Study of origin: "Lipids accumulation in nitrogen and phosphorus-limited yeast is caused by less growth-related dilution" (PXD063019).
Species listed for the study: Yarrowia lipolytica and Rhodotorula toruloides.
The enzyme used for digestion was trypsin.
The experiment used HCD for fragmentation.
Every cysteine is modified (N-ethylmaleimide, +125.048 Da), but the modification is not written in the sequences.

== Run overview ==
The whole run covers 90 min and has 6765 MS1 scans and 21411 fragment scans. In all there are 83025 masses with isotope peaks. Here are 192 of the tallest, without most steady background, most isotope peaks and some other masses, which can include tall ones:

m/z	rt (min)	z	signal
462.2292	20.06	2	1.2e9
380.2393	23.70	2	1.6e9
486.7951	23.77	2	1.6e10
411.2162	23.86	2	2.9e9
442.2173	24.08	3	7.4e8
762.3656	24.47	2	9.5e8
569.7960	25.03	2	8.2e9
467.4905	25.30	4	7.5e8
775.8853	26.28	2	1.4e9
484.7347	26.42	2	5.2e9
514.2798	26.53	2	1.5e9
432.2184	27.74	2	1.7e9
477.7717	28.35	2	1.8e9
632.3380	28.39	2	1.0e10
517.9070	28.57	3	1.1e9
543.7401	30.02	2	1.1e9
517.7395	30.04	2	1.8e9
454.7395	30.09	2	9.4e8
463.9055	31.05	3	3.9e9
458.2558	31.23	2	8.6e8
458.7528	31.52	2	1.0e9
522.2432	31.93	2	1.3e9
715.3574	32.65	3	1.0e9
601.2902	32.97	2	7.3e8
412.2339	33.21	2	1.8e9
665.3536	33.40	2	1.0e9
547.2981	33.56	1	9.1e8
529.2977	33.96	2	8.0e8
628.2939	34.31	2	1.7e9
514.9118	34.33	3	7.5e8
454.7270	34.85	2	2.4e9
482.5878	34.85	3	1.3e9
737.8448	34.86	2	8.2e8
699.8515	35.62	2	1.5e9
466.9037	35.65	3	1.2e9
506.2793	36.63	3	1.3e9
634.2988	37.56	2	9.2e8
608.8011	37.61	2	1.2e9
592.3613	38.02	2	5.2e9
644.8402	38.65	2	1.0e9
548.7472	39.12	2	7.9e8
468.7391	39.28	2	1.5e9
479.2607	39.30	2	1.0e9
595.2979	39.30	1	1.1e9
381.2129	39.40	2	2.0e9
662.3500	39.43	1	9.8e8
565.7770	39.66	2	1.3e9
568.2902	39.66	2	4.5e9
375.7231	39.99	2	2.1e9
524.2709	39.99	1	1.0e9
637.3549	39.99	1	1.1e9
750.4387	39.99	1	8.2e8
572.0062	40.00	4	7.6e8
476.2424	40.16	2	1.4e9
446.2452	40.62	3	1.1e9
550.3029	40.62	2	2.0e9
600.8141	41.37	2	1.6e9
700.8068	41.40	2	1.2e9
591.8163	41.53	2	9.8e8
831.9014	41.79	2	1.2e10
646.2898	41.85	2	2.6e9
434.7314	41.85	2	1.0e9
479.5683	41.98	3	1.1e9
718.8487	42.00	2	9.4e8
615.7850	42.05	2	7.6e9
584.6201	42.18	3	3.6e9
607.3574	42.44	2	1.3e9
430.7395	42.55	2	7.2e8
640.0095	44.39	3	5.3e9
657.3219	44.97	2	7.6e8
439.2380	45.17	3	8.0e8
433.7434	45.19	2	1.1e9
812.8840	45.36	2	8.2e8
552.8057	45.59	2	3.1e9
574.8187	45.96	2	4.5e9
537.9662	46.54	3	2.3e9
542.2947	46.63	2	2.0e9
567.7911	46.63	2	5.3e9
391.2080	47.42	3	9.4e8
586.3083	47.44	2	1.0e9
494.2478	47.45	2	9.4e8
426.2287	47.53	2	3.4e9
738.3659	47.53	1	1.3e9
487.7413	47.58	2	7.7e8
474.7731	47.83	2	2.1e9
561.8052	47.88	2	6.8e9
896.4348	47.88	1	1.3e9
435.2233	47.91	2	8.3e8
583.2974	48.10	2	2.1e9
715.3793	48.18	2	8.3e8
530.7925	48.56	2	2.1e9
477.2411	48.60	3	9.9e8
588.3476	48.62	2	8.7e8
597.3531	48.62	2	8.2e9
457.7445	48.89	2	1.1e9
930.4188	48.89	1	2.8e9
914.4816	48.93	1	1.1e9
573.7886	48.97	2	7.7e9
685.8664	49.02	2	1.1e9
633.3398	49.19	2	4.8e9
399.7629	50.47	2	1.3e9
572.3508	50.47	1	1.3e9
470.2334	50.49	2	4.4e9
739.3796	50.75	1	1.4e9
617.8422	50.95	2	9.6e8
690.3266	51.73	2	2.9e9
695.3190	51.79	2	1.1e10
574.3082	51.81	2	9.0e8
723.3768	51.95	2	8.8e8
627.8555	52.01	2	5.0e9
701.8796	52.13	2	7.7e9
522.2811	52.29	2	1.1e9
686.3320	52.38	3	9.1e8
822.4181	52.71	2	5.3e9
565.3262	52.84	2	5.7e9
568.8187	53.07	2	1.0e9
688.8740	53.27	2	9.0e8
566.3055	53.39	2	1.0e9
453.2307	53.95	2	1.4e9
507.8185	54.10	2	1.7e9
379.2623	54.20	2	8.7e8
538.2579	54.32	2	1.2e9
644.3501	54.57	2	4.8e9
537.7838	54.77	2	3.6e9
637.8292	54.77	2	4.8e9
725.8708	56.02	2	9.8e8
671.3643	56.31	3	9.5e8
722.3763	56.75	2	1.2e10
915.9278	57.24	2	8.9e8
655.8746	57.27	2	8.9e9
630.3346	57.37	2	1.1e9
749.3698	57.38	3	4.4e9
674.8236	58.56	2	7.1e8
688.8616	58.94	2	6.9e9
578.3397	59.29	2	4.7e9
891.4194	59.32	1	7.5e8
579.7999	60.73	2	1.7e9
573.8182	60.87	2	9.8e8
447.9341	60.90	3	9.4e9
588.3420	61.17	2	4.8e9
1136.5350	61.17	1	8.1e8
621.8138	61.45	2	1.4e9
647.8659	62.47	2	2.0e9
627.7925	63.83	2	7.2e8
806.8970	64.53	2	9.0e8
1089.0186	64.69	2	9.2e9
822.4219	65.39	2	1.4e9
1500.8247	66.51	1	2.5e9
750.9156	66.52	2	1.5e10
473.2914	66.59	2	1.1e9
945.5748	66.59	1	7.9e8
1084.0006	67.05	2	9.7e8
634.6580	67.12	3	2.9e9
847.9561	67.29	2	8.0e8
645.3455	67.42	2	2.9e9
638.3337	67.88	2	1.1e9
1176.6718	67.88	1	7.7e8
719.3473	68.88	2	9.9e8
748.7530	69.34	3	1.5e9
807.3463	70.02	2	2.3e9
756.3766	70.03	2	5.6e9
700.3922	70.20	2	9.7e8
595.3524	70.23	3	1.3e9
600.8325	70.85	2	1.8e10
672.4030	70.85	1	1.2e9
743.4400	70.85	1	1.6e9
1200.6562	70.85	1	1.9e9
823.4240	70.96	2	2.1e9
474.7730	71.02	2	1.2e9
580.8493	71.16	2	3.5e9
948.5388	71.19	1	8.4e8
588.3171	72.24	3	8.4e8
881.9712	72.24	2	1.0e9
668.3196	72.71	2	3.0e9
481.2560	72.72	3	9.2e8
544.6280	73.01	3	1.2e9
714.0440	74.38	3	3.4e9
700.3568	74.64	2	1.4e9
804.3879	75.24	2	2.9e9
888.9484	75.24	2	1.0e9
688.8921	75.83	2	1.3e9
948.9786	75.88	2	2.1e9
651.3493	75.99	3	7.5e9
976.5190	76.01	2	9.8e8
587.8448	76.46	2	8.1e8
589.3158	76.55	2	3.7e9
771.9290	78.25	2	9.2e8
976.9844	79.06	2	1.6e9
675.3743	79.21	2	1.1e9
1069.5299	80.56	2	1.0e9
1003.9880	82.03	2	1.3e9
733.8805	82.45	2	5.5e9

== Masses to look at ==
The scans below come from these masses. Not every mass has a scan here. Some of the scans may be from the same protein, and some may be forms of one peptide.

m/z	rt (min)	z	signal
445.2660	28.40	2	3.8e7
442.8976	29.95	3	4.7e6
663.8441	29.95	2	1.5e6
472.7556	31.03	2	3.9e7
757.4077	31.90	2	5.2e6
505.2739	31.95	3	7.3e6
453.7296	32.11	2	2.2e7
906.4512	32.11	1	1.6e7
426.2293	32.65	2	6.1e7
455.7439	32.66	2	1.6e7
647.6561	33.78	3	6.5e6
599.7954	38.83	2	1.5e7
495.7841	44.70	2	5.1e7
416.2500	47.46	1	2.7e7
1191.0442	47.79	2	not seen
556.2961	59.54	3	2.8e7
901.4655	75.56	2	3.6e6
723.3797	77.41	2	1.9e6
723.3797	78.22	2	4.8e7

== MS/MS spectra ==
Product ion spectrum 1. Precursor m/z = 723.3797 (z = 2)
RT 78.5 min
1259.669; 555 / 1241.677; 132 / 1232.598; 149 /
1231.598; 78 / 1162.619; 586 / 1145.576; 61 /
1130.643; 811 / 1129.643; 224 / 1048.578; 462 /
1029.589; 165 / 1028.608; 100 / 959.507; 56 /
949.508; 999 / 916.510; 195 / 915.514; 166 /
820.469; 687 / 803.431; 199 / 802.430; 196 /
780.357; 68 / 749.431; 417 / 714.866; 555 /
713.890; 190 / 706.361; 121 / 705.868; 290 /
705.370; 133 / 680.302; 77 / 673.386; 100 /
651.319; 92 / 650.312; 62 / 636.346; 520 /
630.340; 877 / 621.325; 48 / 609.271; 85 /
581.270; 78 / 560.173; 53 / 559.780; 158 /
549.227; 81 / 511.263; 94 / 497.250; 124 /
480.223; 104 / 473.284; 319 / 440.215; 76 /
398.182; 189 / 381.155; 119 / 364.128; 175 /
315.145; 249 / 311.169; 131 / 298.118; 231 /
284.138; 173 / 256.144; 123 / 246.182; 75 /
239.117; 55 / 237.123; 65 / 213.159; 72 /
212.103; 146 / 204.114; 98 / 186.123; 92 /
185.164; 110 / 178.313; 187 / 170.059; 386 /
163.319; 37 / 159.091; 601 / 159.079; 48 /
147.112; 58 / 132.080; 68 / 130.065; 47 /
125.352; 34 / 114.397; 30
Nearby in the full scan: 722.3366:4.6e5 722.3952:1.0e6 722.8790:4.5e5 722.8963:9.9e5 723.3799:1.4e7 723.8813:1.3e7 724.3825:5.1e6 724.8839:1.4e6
Suggested sequence: WPNVEALYGGALR
Certainty: high, 99%
Peaks accounted for:
159.091 → imm W
212.103 → internal PN
256.144 → a2
284.138 → b2
311.169 → internal PNV
381.155 → b3-NH3
398.182 → b3
440.215 → internal PNVE
473.284 → y5
480.223 → b4-NH3
497.250 → b4
609.271 → b5-NH3
630.340 → y12^2
636.346 → y6
680.302 → b6-NH3
714.866 → prec-NH3^2
749.431 → y7
820.469 → y8
949.508 → y9
1048.578 → y10
1162.619 → y11
1259.669 → y12

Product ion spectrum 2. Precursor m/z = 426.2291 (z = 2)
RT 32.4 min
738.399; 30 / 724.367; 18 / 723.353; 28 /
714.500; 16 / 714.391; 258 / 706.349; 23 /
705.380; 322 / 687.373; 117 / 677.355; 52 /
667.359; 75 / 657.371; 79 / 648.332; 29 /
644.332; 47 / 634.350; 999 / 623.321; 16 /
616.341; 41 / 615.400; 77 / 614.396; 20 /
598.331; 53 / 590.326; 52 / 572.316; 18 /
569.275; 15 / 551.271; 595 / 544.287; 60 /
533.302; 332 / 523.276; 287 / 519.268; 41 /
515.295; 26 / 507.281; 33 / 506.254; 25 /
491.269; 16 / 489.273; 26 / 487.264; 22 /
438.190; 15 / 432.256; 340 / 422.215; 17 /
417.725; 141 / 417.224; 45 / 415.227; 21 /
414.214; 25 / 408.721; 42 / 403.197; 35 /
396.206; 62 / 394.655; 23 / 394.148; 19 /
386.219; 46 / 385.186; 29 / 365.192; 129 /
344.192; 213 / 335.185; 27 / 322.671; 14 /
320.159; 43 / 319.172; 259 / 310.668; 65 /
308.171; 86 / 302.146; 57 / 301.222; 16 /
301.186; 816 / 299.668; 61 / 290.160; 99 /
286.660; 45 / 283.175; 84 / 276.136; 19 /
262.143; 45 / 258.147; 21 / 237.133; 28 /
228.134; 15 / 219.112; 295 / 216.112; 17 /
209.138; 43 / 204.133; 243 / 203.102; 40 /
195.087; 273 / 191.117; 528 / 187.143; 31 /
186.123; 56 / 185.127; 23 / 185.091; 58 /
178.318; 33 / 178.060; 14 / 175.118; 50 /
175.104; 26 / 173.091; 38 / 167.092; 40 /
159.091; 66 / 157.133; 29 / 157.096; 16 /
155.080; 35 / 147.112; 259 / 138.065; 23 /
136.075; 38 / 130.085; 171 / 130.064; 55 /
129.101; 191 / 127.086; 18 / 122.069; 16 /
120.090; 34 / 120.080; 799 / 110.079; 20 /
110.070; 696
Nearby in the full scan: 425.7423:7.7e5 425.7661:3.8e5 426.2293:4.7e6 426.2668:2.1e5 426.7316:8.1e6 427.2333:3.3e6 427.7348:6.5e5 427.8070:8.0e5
Suggested sequence: HGLGWPGK
Certainty: high, 99%
Peaks accounted for:
110.070 → imm H
129.101 → y1-H2O
130.085 → y1-NH3
147.112 → y1
159.091 → imm W
167.092 → a2
186.123 → y2-H2O
195.087 → b2
204.133 → y2
228.134 → internal GLG
276.136 → b5^2
283.175 → y3-H2O
290.160 → b3-H2O
301.186 → y3
308.171 → b3
365.192 → b4
414.214 → internal GLGW
417.224 → prec-H2O^2
487.264 → y4
523.276 → a5
544.287 → y5
551.271 → b5
648.332 → b6
657.371 → y6
714.391 → y7

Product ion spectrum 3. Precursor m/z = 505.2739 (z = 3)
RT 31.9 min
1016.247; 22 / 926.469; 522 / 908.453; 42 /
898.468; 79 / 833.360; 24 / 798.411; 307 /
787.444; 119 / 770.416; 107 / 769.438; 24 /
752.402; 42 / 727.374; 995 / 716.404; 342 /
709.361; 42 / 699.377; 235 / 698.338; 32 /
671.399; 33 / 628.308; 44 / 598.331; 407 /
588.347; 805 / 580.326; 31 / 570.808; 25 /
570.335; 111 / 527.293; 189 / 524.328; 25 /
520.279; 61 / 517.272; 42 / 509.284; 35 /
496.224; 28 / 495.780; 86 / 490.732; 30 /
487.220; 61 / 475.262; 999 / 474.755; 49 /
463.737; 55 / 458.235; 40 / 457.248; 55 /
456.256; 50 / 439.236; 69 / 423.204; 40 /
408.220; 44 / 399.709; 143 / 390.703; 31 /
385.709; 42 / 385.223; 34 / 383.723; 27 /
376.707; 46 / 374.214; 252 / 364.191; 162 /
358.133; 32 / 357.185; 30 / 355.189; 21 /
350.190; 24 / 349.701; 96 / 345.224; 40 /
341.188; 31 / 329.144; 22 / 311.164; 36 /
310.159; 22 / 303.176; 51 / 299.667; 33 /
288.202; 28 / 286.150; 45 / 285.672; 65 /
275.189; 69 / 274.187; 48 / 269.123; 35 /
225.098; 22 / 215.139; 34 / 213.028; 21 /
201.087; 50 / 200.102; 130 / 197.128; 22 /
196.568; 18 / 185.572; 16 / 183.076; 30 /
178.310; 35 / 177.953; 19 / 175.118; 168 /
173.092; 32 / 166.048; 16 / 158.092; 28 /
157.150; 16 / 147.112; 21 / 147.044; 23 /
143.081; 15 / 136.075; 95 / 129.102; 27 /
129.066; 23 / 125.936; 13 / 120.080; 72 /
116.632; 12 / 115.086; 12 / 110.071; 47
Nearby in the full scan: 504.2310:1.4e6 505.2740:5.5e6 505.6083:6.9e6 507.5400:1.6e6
Suggested sequence: ERVAAAEAQLTAQR
Certainty: high, 99%
Peaks accounted for:
115.086 → internal AA-CO
143.081 → internal AA
158.092 → y1-NH3
173.092 → internal TA
175.118 → y1
183.076 → internal AE-H2O
197.128 → internal LT-H2O
200.102 → internal AQ
201.087 → internal AE
215.139 → internal LT
269.123 → b2-NH3
285.672 → y5-H2O^2
286.150 → b2
299.667 → b6^2
303.176 → y2
329.144 → internal EAQ
349.701 → y6-H2O^2
350.190 → y6-NH3^2
355.189 → b7-H2O^2
357.185 → y3-NH3
364.191 → b7^2
374.214 → y3
385.223 → b3
385.709 → y7-NH3^2
390.703 → b8-H2O^2
399.709 → b8^2
456.256 → b4
457.248 → y4-H2O
458.235 → y4-NH3
463.737 → b9^2
475.262 → y4
509.284 → b5-H2O
520.279 → b10^2
527.293 → b5
570.335 → y5-H2O
570.808 → b11^2
580.326 → b6-H2O
588.347 → y5
598.331 → b6
699.377 → y6-NH3
709.361 → b7-H2O
716.404 → y6
727.374 → b7
769.438 → y7-H2O
770.416 → y7-NH3
787.444 → y7
798.411 → b8
898.468 → y8-H2O
908.453 → b9-H2O
926.469 → b9

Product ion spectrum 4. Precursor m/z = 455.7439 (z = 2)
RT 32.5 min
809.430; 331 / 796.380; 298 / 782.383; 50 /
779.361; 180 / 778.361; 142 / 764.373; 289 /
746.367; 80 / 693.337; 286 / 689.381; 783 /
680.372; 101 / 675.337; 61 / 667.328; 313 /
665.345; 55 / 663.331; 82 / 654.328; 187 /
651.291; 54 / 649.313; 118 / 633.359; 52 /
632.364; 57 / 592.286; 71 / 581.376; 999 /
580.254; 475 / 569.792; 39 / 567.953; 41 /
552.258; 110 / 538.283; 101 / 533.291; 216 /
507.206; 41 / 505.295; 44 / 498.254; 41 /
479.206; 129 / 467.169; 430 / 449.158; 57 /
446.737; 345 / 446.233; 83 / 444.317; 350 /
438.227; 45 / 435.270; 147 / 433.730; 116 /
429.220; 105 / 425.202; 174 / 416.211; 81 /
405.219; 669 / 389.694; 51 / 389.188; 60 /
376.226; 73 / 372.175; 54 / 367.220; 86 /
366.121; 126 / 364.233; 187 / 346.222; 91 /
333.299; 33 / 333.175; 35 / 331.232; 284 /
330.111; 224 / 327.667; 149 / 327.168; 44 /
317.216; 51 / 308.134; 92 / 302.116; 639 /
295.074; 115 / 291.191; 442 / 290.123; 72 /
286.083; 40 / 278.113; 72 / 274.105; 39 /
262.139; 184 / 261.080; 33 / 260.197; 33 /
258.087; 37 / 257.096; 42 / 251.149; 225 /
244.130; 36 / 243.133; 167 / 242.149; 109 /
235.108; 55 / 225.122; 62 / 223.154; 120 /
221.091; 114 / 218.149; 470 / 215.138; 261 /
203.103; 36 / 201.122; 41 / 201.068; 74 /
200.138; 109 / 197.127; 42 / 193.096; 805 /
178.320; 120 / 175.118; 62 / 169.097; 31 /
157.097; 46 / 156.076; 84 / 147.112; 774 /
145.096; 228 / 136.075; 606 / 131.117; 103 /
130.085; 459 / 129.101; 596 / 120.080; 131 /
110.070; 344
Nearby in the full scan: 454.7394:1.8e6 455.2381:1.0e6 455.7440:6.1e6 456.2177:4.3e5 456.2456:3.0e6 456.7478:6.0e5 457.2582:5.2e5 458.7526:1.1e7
Suggested sequence: TCHLIAK
Certainty: high, 99%
Peaks accounted for:
110.070 → imm H
129.101 → y1-H2O
130.085 → y1-NH3
147.112 → y1
200.138 → y2-H2O
201.122 → y2-NH3
218.149 → y2
223.154 → internal HL-CO
251.149 → internal HL
291.191 → y5^2
302.116 → a2
330.111 → b2
331.232 → y3
364.233 → internal HLI
366.121 → internal CH
405.219 → y6^2
435.270 → internal HLIA
444.317 → y4
446.737 → prec-H2O^2
449.158 → b3-H2O
467.169 → b3
479.206 → internal CHL
552.258 → a4
580.254 → b4
581.376 → y5
592.286 → internal CHLI
665.345 → a5
693.337 → b5
746.367 → b6-H2O
764.373 → b6
809.430 → y6
Further peaks fit a co-eluting peptide: GYGVSEGLK/2 at m/z 455.24, with b2 221.091, y2 260.197, b3 278.113, y3 317.216, y5 533.291, y7 689.381

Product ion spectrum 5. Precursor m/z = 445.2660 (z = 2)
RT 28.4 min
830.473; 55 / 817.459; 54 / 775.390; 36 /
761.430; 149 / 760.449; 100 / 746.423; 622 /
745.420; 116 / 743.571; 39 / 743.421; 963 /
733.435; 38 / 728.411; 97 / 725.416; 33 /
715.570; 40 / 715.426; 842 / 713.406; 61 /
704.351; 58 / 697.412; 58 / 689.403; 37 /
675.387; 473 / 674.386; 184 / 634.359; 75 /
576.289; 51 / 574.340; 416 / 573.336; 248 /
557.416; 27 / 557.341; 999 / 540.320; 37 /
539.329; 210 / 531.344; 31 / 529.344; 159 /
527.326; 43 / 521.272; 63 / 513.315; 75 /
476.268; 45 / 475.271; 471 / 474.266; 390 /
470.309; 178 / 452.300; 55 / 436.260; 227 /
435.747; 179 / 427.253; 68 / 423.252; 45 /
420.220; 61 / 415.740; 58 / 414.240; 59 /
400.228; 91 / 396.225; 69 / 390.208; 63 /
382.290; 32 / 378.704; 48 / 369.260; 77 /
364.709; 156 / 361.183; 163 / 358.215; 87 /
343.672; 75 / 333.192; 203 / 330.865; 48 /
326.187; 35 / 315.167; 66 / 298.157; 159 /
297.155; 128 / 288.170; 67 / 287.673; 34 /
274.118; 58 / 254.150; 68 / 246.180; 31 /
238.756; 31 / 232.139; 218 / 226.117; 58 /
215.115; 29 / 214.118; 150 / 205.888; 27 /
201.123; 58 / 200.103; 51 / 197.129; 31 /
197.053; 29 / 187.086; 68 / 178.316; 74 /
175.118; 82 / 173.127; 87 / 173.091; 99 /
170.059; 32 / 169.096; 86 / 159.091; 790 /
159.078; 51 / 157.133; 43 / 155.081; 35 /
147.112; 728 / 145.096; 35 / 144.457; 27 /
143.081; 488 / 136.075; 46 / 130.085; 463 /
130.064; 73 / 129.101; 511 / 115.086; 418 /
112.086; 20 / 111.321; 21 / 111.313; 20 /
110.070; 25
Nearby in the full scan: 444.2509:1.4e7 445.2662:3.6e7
Suggested sequence: RVLTSWK
Certainty: high, 99%
Peaks accounted for:
112.086 → imm R-NH3
129.101 → y1-H2O
130.085 → y1-NH3
147.112 → y1
159.091 → imm W
274.118 → internal SW
333.192 → y2
358.215 → y6-H2O^2
369.260 → b3
420.220 → y3
436.260 → prec-H2O^2
452.300 → b4-H2O
470.309 → b4
521.272 → y4
529.344 → a5
539.329 → b5-H2O
540.320 → b5-NH3
557.341 → b5
634.359 → y5
715.426 → a6
725.416 → b6-H2O
743.421 → b6
Further peaks fit a co-eluting peptide: AAATVLEGR/2 at m/z 444.25, with b2 143.081, y1 175.118, b3 214.118, y2 232.139, b4 315.167, y3 361.183, y4 474.266, y5 573.336, y6 674.386, y7 745.420

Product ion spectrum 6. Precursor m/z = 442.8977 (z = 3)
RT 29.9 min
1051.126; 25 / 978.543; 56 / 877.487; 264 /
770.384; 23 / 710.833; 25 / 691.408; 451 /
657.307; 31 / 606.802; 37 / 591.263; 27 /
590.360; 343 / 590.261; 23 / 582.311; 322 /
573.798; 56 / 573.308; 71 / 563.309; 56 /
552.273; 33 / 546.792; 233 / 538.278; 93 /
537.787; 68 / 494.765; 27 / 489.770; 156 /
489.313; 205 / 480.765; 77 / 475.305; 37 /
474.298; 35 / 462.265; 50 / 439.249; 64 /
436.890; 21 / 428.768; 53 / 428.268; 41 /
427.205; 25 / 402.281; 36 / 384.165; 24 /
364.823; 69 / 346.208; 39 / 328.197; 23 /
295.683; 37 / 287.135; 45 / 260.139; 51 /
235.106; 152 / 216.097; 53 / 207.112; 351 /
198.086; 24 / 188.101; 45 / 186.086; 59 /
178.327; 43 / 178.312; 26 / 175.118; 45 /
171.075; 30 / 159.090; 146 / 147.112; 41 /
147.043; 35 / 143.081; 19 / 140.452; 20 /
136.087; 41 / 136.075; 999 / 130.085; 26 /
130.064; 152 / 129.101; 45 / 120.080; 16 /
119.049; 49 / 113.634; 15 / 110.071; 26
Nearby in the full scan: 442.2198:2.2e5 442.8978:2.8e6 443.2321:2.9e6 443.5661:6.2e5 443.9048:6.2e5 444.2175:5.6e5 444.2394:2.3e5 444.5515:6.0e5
Suggested sequence: YANTWTTSVRK
Certainty: high, 99%
Peaks accounted for:
129.101 → y1-H2O
130.085 → y1-NH3
136.075 → imm Y
147.112 → y1
159.090 → imm W
186.086 → internal AN
188.101 → internal NT-CO
198.086 → internal NT-H2O
207.112 → a2
216.097 → internal NT
235.106 → b2
287.135 → internal ANT
295.683 → y5^2
346.208 → y6^2
402.281 → y3
436.890 → prec-H2O^3
439.249 → y7^2
480.765 → y8-H2O^2
489.313 → y4
489.770 → y8^2
537.787 → y9-H2O^2
538.278 → y9-NH3^2
546.792 → y9^2
573.308 → y10-H2O^2
573.798 → y10-NH3^2
582.311 → y10^2
590.360 → y5
691.408 → y6
877.487 → y7
978.543 → y8

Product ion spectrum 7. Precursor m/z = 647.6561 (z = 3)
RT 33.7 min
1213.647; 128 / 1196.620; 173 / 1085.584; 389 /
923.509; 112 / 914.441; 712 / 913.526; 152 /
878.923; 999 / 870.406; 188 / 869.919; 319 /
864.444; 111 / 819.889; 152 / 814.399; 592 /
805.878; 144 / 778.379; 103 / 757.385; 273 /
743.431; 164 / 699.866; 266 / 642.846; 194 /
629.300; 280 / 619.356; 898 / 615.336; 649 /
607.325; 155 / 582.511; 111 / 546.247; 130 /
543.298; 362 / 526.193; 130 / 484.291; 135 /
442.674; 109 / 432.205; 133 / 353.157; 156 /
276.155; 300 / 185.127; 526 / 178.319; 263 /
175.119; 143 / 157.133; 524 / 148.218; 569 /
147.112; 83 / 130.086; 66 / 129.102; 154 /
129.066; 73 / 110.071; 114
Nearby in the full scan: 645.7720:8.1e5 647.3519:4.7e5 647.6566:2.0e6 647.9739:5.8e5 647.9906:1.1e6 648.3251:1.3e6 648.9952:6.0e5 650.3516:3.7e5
Suggested sequence: LAENDNAQGDAVKPLEEK
Certainty: high, 99%
Peaks accounted for:
129.102 → y1-H2O
130.086 → y1-NH3
147.112 → y1
157.133 → a2
185.127 → b2
276.155 → y2
543.298 → y10^2
607.325 → y11^2
615.336 → y5
642.846 → y12^2
699.866 → y13^2
743.431 → y6
757.385 → y14^2
805.878 → y15-NH3^2
814.399 → y15^2
869.919 → y16-H2O^2
870.406 → y16-NH3^2
878.923 → y16^2
913.526 → y8
914.441 → y17^2
1085.584 → y10
1196.620 → y11-NH3
1213.647 → y11

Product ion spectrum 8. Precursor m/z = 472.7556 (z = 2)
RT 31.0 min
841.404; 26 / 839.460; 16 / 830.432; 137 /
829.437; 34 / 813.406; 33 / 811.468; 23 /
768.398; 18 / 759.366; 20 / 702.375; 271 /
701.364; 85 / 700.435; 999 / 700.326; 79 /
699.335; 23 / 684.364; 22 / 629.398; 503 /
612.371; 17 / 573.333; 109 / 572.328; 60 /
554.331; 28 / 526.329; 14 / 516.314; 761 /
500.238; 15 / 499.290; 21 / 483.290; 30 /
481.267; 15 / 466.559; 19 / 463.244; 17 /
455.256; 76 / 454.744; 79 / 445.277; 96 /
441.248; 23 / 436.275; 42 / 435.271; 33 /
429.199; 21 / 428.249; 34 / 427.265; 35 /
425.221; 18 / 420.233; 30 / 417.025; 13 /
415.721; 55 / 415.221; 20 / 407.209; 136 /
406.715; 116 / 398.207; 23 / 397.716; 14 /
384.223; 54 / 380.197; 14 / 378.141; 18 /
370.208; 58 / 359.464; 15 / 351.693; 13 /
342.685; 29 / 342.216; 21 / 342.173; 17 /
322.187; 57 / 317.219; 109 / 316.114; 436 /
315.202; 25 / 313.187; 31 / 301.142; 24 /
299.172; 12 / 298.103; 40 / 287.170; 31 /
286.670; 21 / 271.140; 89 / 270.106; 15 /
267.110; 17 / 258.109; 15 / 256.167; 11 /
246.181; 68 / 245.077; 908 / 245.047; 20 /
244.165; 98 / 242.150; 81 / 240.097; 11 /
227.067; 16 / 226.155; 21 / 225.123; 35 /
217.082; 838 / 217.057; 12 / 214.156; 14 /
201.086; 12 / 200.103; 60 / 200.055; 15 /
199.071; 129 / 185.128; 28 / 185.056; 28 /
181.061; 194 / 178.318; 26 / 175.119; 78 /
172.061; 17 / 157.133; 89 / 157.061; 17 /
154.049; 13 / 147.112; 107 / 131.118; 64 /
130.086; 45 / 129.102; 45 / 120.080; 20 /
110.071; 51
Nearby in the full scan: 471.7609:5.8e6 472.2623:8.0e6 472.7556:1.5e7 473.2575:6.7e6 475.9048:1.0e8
Suggested sequence: DEAIAQAVK
Certainty: high, 99%
Peaks accounted for:
129.102 → y1-H2O
130.086 → y1-NH3
147.112 → y1
157.133 → internal AI-CO
185.128 → internal AI
200.103 → internal AQ
201.086 → internal EA
217.082 → a2
227.067 → b2-H2O
245.077 → b2
246.181 → y2
256.167 → internal AIA
271.140 → internal AQA
298.103 → b3-H2O
299.172 → internal QAV
313.187 → internal IAQ
315.202 → y6^2
316.114 → b3
317.219 → y3
370.208 → internal AQAV
384.223 → internal AIAQ
427.265 → y4-H2O
428.249 → y4-NH3
429.199 → b4
445.277 → y4
499.290 → y5-NH3
500.238 → b5
516.314 → y5
612.371 → y6-NH3
629.398 → y6
699.335 → b7
700.435 → y7
811.468 → y8-H2O

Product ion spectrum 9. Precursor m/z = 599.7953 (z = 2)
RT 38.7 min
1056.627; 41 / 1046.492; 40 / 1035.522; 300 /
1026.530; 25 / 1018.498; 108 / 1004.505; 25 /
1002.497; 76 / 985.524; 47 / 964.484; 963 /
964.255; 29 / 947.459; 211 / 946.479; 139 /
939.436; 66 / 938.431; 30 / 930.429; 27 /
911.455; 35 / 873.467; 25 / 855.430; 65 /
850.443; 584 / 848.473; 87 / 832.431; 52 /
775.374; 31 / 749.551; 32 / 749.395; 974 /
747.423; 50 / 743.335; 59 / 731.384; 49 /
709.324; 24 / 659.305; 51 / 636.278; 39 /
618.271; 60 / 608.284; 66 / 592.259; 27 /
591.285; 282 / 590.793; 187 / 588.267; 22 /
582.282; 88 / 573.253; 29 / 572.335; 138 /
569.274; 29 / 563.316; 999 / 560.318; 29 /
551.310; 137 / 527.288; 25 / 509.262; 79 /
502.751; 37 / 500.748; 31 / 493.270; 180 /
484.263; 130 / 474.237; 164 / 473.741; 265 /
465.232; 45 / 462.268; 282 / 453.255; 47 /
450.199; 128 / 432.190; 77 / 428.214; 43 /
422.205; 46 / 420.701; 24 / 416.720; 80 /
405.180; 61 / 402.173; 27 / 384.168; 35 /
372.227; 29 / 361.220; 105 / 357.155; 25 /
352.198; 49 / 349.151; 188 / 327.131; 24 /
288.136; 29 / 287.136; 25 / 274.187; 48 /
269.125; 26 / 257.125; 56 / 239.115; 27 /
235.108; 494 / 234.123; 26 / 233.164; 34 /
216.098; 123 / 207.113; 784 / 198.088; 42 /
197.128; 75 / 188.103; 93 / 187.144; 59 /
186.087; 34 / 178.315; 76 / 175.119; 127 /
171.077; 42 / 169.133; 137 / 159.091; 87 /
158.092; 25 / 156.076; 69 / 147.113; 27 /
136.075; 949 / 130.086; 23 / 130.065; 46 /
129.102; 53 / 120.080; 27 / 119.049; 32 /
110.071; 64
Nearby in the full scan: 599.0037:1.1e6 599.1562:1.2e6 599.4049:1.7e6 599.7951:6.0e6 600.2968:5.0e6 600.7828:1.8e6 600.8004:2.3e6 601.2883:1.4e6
Against scan 6, the neutral mass is about 128.10 Da lighter. Shared peaks include scan 6's b2. Shifted by that mass: that scan's y3 to 274.187 (y2 here), y4 to 361.220 (y3 here), y5 to 462.268 (y4 here), y6 to 563.316 (y5 here), y7 to 749.395 (y6 here).
Suggested sequence: YANTWTTSVR
Certainty: high, 99%
Peaks accounted for:
136.075 → imm Y
158.092 → y1-NH3
159.091 → imm W
175.119 → y1
186.087 → internal AN
188.103 → internal NT-CO
198.088 → internal NT-H2O
207.113 → a2
216.098 → internal NT
235.108 → b2
269.125 → internal ANT-H2O
274.187 → y2
287.136 → internal ANT
288.136 → internal TW
349.151 → b3
361.220 → y3
416.720 → y7-H2O^2
422.205 → a4
432.190 → b4-H2O
450.199 → b4
462.268 → y4
473.741 → y8-H2O^2
474.237 → y8-NH3^2
509.262 → y9-H2O^2
563.316 → y5
590.793 → prec-H2O^2
591.285 → prec-NH3^2
608.284 → a5
618.271 → b5-H2O
636.278 → b5
731.384 → y6-H2O
749.395 → y6
832.431 → y7-H2O
850.443 → y7
946.479 → y8-H2O
947.459 → y8-NH3
964.484 → y8
1018.498 → y9-NH3
1035.522 → y9

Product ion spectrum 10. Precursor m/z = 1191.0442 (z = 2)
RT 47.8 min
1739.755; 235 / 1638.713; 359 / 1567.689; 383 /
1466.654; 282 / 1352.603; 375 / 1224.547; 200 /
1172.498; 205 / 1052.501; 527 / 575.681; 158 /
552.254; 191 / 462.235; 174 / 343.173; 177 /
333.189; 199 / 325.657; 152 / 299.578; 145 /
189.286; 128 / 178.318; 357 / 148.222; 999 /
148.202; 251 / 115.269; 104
Suggested sequence: GGAGGAAGAATATNGAGDGFTGDIEASR as its M+1 isotope
Certainty: fairly high, 90%
Peaks accounted for:
333.189 → y3
462.235 → y4
552.254 → b9-H2O
1052.501 → y10
1224.547 → y12
1352.603 → y14
1466.654 → y15
1567.689 → y16
1638.713 → y17
1739.755 → y18

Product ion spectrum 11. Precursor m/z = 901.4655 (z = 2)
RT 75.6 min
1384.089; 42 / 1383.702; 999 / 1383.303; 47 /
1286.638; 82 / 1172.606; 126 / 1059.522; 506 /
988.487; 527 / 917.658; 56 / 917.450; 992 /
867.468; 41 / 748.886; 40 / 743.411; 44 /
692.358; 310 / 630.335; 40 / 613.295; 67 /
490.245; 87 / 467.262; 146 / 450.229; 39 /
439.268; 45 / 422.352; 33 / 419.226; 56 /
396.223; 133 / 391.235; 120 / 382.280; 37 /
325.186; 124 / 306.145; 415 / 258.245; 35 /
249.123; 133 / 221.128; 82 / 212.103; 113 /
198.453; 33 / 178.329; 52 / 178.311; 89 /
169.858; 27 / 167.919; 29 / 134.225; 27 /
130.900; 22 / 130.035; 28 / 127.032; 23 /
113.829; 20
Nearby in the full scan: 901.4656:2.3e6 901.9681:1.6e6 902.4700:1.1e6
Suggested sequence: TFGLPNLAAPATSAPMSR
Certainty: high, 99%
Peaks accounted for:
212.103 → internal PN
221.128 → a2
249.123 → b2
306.145 → b3
325.186 → internal LPN
391.235 → a4
396.223 → internal PNLA
419.226 → b4
450.229 → y9-H2O^2
467.262 → internal PNLAA
490.245 → y4
613.295 → b6-NH3
692.358 → y14^2
743.411 → b7
748.886 → y15^2
867.468 → b9-H2O
917.450 → y9
988.487 → y10
1059.522 → y11
1172.606 → y12
1286.638 → y13
1383.702 → y14

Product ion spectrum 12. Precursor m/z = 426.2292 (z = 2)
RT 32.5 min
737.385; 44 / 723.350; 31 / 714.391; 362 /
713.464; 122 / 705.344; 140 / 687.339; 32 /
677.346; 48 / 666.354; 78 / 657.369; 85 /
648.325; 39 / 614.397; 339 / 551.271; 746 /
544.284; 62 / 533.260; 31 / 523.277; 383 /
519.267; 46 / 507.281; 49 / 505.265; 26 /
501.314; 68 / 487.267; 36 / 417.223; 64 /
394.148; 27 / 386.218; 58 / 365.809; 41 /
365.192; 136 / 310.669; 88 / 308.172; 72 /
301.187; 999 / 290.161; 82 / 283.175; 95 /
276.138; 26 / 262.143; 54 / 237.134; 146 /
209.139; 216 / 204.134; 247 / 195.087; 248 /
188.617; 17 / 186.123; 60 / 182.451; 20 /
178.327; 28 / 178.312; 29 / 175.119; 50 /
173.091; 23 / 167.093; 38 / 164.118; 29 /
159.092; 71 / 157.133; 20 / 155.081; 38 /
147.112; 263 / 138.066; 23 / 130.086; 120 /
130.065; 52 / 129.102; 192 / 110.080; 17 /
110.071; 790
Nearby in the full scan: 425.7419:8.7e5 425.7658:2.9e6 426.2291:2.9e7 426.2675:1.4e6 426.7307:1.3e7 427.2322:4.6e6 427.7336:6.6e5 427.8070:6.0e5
The same precursor as scan 2 and at about the same time. Recurring here: scan 2's b6, y1, y2, y3, y4, y5, y6 and y7.
Suggested sequence: HGLGWPGK
Certainty: high, 99%
Peaks accounted for:
110.071 → imm H
129.102 → y1-H2O
130.086 → y1-NH3
147.112 → y1
155.081 → internal PG
159.092 → imm W
167.093 → a2
186.123 → y2-H2O
195.087 → b2
204.134 → y2
276.138 → b5^2
283.175 → y3-H2O
290.161 → b3-H2O
301.187 → y3
308.172 → b3
365.192 → b4
417.223 → prec-H2O^2
487.267 → y4
523.277 → a5
533.260 → b5-H2O
544.284 → y5
551.271 → b5
648.325 → b6
657.369 → y6
677.346 → a7
687.339 → b7-H2O
705.344 → b7
714.391 → y7

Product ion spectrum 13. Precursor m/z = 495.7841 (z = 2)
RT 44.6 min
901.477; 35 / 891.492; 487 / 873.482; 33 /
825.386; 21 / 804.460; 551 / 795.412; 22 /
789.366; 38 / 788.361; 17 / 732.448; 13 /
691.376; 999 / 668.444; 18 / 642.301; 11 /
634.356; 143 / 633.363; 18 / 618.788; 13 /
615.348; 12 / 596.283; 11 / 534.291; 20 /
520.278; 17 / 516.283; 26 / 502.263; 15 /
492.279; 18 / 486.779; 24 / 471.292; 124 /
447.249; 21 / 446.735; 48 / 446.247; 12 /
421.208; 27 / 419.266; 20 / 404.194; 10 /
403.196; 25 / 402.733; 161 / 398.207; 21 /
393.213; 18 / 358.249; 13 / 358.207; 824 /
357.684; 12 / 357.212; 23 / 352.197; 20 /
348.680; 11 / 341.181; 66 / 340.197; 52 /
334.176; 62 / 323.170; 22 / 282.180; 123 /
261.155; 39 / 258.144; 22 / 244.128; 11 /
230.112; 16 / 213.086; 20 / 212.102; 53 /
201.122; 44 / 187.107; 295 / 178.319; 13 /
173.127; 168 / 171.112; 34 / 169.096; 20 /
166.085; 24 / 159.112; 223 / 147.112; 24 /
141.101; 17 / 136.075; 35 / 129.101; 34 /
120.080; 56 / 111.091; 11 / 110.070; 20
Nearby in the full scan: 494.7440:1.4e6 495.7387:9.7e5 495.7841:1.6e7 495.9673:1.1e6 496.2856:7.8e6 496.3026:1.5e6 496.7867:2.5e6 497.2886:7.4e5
Suggested sequence: VSIGYIPNK
Certainty: high, 99%
Peaks accounted for:
129.101 → y1-H2O
136.075 → imm Y
147.112 → y1
159.112 → a2
169.096 → b2-H2O
171.112 → internal IG
173.127 → internal SI-CO
187.107 → b2
201.122 → internal SI
212.102 → internal PN
244.128 → y2-NH3
258.144 → internal SIG
261.155 → y2
282.180 → b3-H2O
334.176 → internal IGY
340.197 → y3-H2O
341.181 → y3-NH3
357.212 → b4
358.207 → y3
402.733 → y7^2
421.208 → internal SIGY
446.247 → y8^2
471.292 → y4
486.779 → prec-H2O^2
492.279 → a5
502.263 → b5-H2O
520.278 → b5
615.348 → b6-H2O
633.363 → b6
634.356 → y5
691.376 → y6
804.460 → y7
873.482 → y8-H2O
891.492 → y8

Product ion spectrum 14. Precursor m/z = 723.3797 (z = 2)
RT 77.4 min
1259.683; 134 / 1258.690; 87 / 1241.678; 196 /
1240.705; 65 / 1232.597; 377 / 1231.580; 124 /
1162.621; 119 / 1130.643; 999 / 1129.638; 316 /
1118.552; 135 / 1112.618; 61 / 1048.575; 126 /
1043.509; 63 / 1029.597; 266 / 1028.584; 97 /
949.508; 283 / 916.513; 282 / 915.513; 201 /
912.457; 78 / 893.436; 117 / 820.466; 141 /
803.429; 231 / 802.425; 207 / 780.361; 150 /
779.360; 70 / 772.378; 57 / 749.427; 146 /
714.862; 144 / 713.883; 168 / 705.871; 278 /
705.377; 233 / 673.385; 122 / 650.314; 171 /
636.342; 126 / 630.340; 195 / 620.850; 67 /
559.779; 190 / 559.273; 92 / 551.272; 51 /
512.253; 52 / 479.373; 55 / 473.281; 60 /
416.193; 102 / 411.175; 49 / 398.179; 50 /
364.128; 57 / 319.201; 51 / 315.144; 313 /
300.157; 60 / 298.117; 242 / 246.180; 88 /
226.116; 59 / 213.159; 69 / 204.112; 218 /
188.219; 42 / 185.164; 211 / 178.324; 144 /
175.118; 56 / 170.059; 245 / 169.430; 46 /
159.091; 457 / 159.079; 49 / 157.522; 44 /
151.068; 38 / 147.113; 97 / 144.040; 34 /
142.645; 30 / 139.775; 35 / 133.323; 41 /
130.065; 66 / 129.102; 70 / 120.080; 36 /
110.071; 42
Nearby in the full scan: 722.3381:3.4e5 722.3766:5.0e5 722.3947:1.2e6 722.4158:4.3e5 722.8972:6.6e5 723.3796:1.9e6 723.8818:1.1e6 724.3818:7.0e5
Same precursor as scan 1. Recurring here: scan 1's y6, y7, y8, y9, y10, y11, y12 and y12^2.
Suggested sequence: WPNVEALYGGALR
Certainty: high, 99%
Peaks accounted for:
159.091 → imm W
175.118 → y1
300.157 → internal VEA
398.179 → b3
473.281 → y5
630.340 → y12^2
636.342 → y6
714.862 → prec-NH3^2
749.427 → y7
803.429 → y8-NH3
820.466 → y8
949.508 → y9
1048.575 → y10
1162.621 → y11
1241.678 → y12-H2O
1259.683 → y12
Further peaks fit a co-eluting peptide: WQTLIEAQLDVK/2 at m/z 722.40, with y1 147.113, y2 246.180, b2 315.144, b3 416.193, y6 673.385, y7 802.425, y8 915.513, y10 1129.638

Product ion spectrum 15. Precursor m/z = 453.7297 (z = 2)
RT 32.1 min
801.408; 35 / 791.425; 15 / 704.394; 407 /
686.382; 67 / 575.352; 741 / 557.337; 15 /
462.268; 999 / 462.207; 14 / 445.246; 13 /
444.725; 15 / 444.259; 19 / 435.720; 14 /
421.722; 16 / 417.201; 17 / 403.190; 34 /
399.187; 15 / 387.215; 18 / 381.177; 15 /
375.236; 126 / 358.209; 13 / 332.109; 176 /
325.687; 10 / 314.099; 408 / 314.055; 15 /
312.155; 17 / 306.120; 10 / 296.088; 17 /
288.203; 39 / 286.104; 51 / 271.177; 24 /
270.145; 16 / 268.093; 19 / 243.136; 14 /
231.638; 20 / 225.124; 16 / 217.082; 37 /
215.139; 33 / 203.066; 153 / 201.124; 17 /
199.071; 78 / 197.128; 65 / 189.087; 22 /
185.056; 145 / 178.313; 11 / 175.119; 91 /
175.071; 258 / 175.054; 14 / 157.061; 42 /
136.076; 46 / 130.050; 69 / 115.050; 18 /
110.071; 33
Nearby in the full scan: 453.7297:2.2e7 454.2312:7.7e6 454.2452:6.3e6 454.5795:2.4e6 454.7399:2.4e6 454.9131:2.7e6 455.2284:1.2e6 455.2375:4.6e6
Suggested sequence: DSEISSLR
Certainty: high, 99%
Peaks accounted for:
175.071 → a2
175.119 → y1
185.056 → b2-H2O
189.087 → internal SE-CO
199.071 → internal SE-H2O
201.124 → internal IS
203.066 → b2
215.139 → internal EI-CO
217.082 → internal SE
225.124 → internal EI-H2O
231.638 → y4^2
243.136 → internal EI
271.177 → y2-NH3
288.203 → y2
314.099 → b3-H2O
332.109 → b3
358.209 → y3-NH3
375.236 → y3
387.215 → y7-H2O^2
417.201 → internal SEIS
444.259 → y4-H2O
444.725 → prec-H2O^2
462.268 → y4
557.337 → y5-H2O
575.352 → y5
686.382 → y6-H2O
704.394 → y6
791.425 → y7

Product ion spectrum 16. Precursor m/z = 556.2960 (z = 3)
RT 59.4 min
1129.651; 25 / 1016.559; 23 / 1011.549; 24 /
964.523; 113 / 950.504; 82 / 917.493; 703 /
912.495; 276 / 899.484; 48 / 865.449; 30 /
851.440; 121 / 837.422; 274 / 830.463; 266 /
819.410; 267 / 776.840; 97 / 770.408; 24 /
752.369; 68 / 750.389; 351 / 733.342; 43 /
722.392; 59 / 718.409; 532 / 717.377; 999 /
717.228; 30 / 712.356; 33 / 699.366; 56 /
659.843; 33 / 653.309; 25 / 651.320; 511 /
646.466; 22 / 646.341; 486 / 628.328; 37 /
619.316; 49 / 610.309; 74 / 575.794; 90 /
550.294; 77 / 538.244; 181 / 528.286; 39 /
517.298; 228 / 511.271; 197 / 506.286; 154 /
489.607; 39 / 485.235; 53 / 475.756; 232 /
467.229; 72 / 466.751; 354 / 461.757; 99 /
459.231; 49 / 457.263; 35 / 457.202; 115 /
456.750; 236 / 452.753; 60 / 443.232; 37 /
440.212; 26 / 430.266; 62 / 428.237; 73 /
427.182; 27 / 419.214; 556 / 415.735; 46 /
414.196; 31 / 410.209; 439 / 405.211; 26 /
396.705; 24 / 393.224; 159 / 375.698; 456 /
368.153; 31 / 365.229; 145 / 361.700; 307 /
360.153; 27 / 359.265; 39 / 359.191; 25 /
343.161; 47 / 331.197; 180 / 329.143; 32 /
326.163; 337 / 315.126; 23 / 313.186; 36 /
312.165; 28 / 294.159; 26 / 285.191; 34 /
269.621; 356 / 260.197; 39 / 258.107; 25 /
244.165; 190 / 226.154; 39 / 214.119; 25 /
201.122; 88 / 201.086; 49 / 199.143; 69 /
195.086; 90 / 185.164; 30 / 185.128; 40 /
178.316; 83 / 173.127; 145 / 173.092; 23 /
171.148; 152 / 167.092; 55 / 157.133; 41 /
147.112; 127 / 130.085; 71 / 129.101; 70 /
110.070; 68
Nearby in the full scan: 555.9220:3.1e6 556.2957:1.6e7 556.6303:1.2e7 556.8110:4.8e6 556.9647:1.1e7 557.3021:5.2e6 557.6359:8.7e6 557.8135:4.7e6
Suggested sequence: HREDLVSLAESVSPK
Certainty: high, 99%
Peaks accounted for:
110.070 → imm H
129.101 → y1-H2O
130.085 → y1-NH3
147.112 → y1
157.133 → internal LA-CO
173.092 → internal AE-CO
173.127 → internal SL-CO
185.128 → internal LA
201.086 → internal AE
201.122 → internal SL
226.154 → y2-H2O
244.165 → y2
269.621 → b4^2
313.186 → y3-H2O
326.163 → b5^2
331.197 → y3
359.191 → y7^2
375.698 → b6^2
410.209 → b7-H2O^2
415.735 → y8^2
419.214 → b7^2
430.266 → y4
466.751 → b8-H2O^2
475.756 → b8^2
511.271 → b9^2
517.298 → y5
550.294 → prec-H2O^3
575.794 → b10^2
610.309 → b11-H2O^2
619.316 → b11^2
628.328 → y6-H2O
646.341 → y6
651.320 → b5
659.843 → b12-H2O^2
699.366 → y7-H2O
712.356 → b13^2
717.377 → y7
722.392 → a6
750.389 → b6
752.369 → b14-NH3^2
819.410 → b7-H2O
830.463 → y8
837.422 → b7
899.484 → y9-H2O
917.493 → y9
950.504 → b8
1016.559 → y10
1129.651 → y11

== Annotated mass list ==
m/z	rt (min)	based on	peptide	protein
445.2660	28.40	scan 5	RVLTSWK	RNA ligase (A0A0K3CKH5)
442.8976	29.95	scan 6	YANTWTTSVRK	RNA ligase (A0A0K3CKH5)
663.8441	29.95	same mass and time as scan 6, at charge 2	YANTWTTSVRK	RNA ligase (A0A0K3CKH5)
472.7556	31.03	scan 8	DEAIAQAVK	BY PROTMAP: gi|472585579|gb|EMS23130.1| nucleoprotein TPR [Rhodosporidium toruloides NP11] gi|647400737|emb|CDR46462.1| RHTO0S12e04720g1_1 [Rhodosporidium toruloides] (A0A0K3CLX6)
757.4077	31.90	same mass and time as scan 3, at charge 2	ERVAAAEAQLTAQR	BY PROTMAP: gi|472585579|gb|EMS23130.1| nucleoprotein TPR [Rhodosporidium toruloides NP11] gi|647400737|emb|CDR46462.1| RHTO0S12e04720g1_1 [Rhodosporidium toruloides] (A0A0K3CLX6)
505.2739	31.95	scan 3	ERVAAAEAQLTAQR	BY PROTMAP: gi|472585579|gb|EMS23130.1| nucleoprotein TPR [Rhodosporidium toruloides NP11] gi|647400737|emb|CDR46462.1| RHTO0S12e04720g1_1 [Rhodosporidium toruloides] (A0A0K3CLX6)
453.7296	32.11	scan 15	DSEISSLR	BY PROTMAP: gi|472585579|gb|EMS23130.1| nucleoprotein TPR [Rhodosporidium toruloides NP11] gi|647400737|emb|CDR46462.1| RHTO0S12e04720g1_1 [Rhodosporidium toruloides] (A0A0K3CLX6)
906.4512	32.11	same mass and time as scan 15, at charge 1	DSEISSLR	BY PROTMAP: gi|472585579|gb|EMS23130.1| nucleoprotein TPR [Rhodosporidium toruloides NP11] gi|647400737|emb|CDR46462.1| RHTO0S12e04720g1_1 [Rhodosporidium toruloides] (A0A0K3CLX6)
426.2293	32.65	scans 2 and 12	HGLGWPGK	GTP cyclohydrolase 1 (A0A061AUS6)
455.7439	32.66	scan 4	TCHLIAK	BY PROTMAP: gi|472580858|gb|EMS18625.1| 26S proteasome regulatory subunit N5 [Rhodosporidium toruloides NP11] gi|647403496|emb|CDR49610.1| RHTO0S28e01618g1_1 [Rhodosporidium toruloides] (A0A0K3CE45)
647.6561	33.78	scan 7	LAENDNAQGDAVKPLEEK	BY PROTMAP: gi|472585579|gb|EMS23130.1| nucleoprotein TPR [Rhodosporidium toruloides NP11] gi|647400737|emb|CDR46462.1| RHTO0S12e04720g1_1 [Rhodosporidium toruloides] (A0A0K3CLX6)
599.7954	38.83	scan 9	YANTWTTSVR	RNA ligase (A0A0K3CKH5)
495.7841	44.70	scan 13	VSIGYIPNK	GTP cyclohydrolase 1 (A0A061AUS6)
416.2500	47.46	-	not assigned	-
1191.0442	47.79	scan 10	GGAGGAAGAATATNGAGDGFTGDIEASR as its M+1 isotope	BY PROTMAP: gi|472585579|gb|EMS23130.1| nucleoprotein TPR [Rhodosporidium toruloides NP11] gi|647400737|emb|CDR46462.1| RHTO0S12e04720g1_1 [Rhodosporidium toruloides] (A0A0K3CLX6)
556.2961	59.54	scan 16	HREDLVSLAESVSPK	RNA ligase (A0A0K3CKH5)
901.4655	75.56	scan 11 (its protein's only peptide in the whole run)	TFGLPNLAAPATSAPMSR	BY PROTMAP: gi|342319657|gb|EGU11604.1| Asparagine synthase [Rhodotorula glutinis ATCC 204091] (A0A0K3CFX4) (rests on one peptide)
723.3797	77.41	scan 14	WPNVEALYGGALR	BY PROTMAP: gi|472580858|gb|EMS18625.1| 26S proteasome regulatory subunit N5 [Rhodosporidium toruloides NP11] gi|647403496|emb|CDR49610.1| RHTO0S28e01618g1_1 [Rhodosporidium toruloides] (A0A0K3CE45)
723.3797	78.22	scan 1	WPNVEALYGGALR	BY PROTMAP: gi|472580858|gb|EMS18625.1| 26S proteasome regulatory subunit N5 [Rhodosporidium toruloides NP11] gi|647403496|emb|CDR49610.1| RHTO0S28e01618g1_1 [Rhodosporidium toruloides] (A0A0K3CE45)

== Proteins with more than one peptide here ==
- Scans 1, 4 and 14: 2 peptides of BY PROTMAP: gi|472580858|gb|EMS18625.1| 26S proteasome regulatory subunit N5 [Rhodosporidium toruloides NP11] gi|647403496|emb|CDR49610.1| RHTO0S28e01618g1_1 [Rhodosporidium toruloides] (FGENESH: predicted gene_5.201, A0A0K3CE45). These scans cover residues 311-323 and 444-450 of its 465 residues.
- Scans 2, 12 and 13: 2 peptides of GTP cyclohydrolase 1 (RHTO0S_05e09054g, A0A061AUS6). These scans cover residues 112-119 and 220-228 of its 321 residues.
- Scans 3, 7, 8, 10 and 15: 5 peptides of BY PROTMAP: gi|472585579|gb|EMS23130.1| nucleoprotein TPR [Rhodosporidium toruloides NP11] gi|647400737|emb|CDR46462.1| RHTO0S12e04720g1_1 [Rhodosporidium toruloides] (FGENESH: predicted gene_14.70, A0A0K3CLX6). These scans cover residues 613-640, 973-980, 1463-1480 and 1577-1599 of its 1950 residues.
- Scans 5, 6, 9 and 16: 4 peptides of RNA ligase (FGENESH: predicted gene_10.141, A0A0K3CKH5). These scans cover residues 118-124, 551-565 and 685-695 of its 900 residues.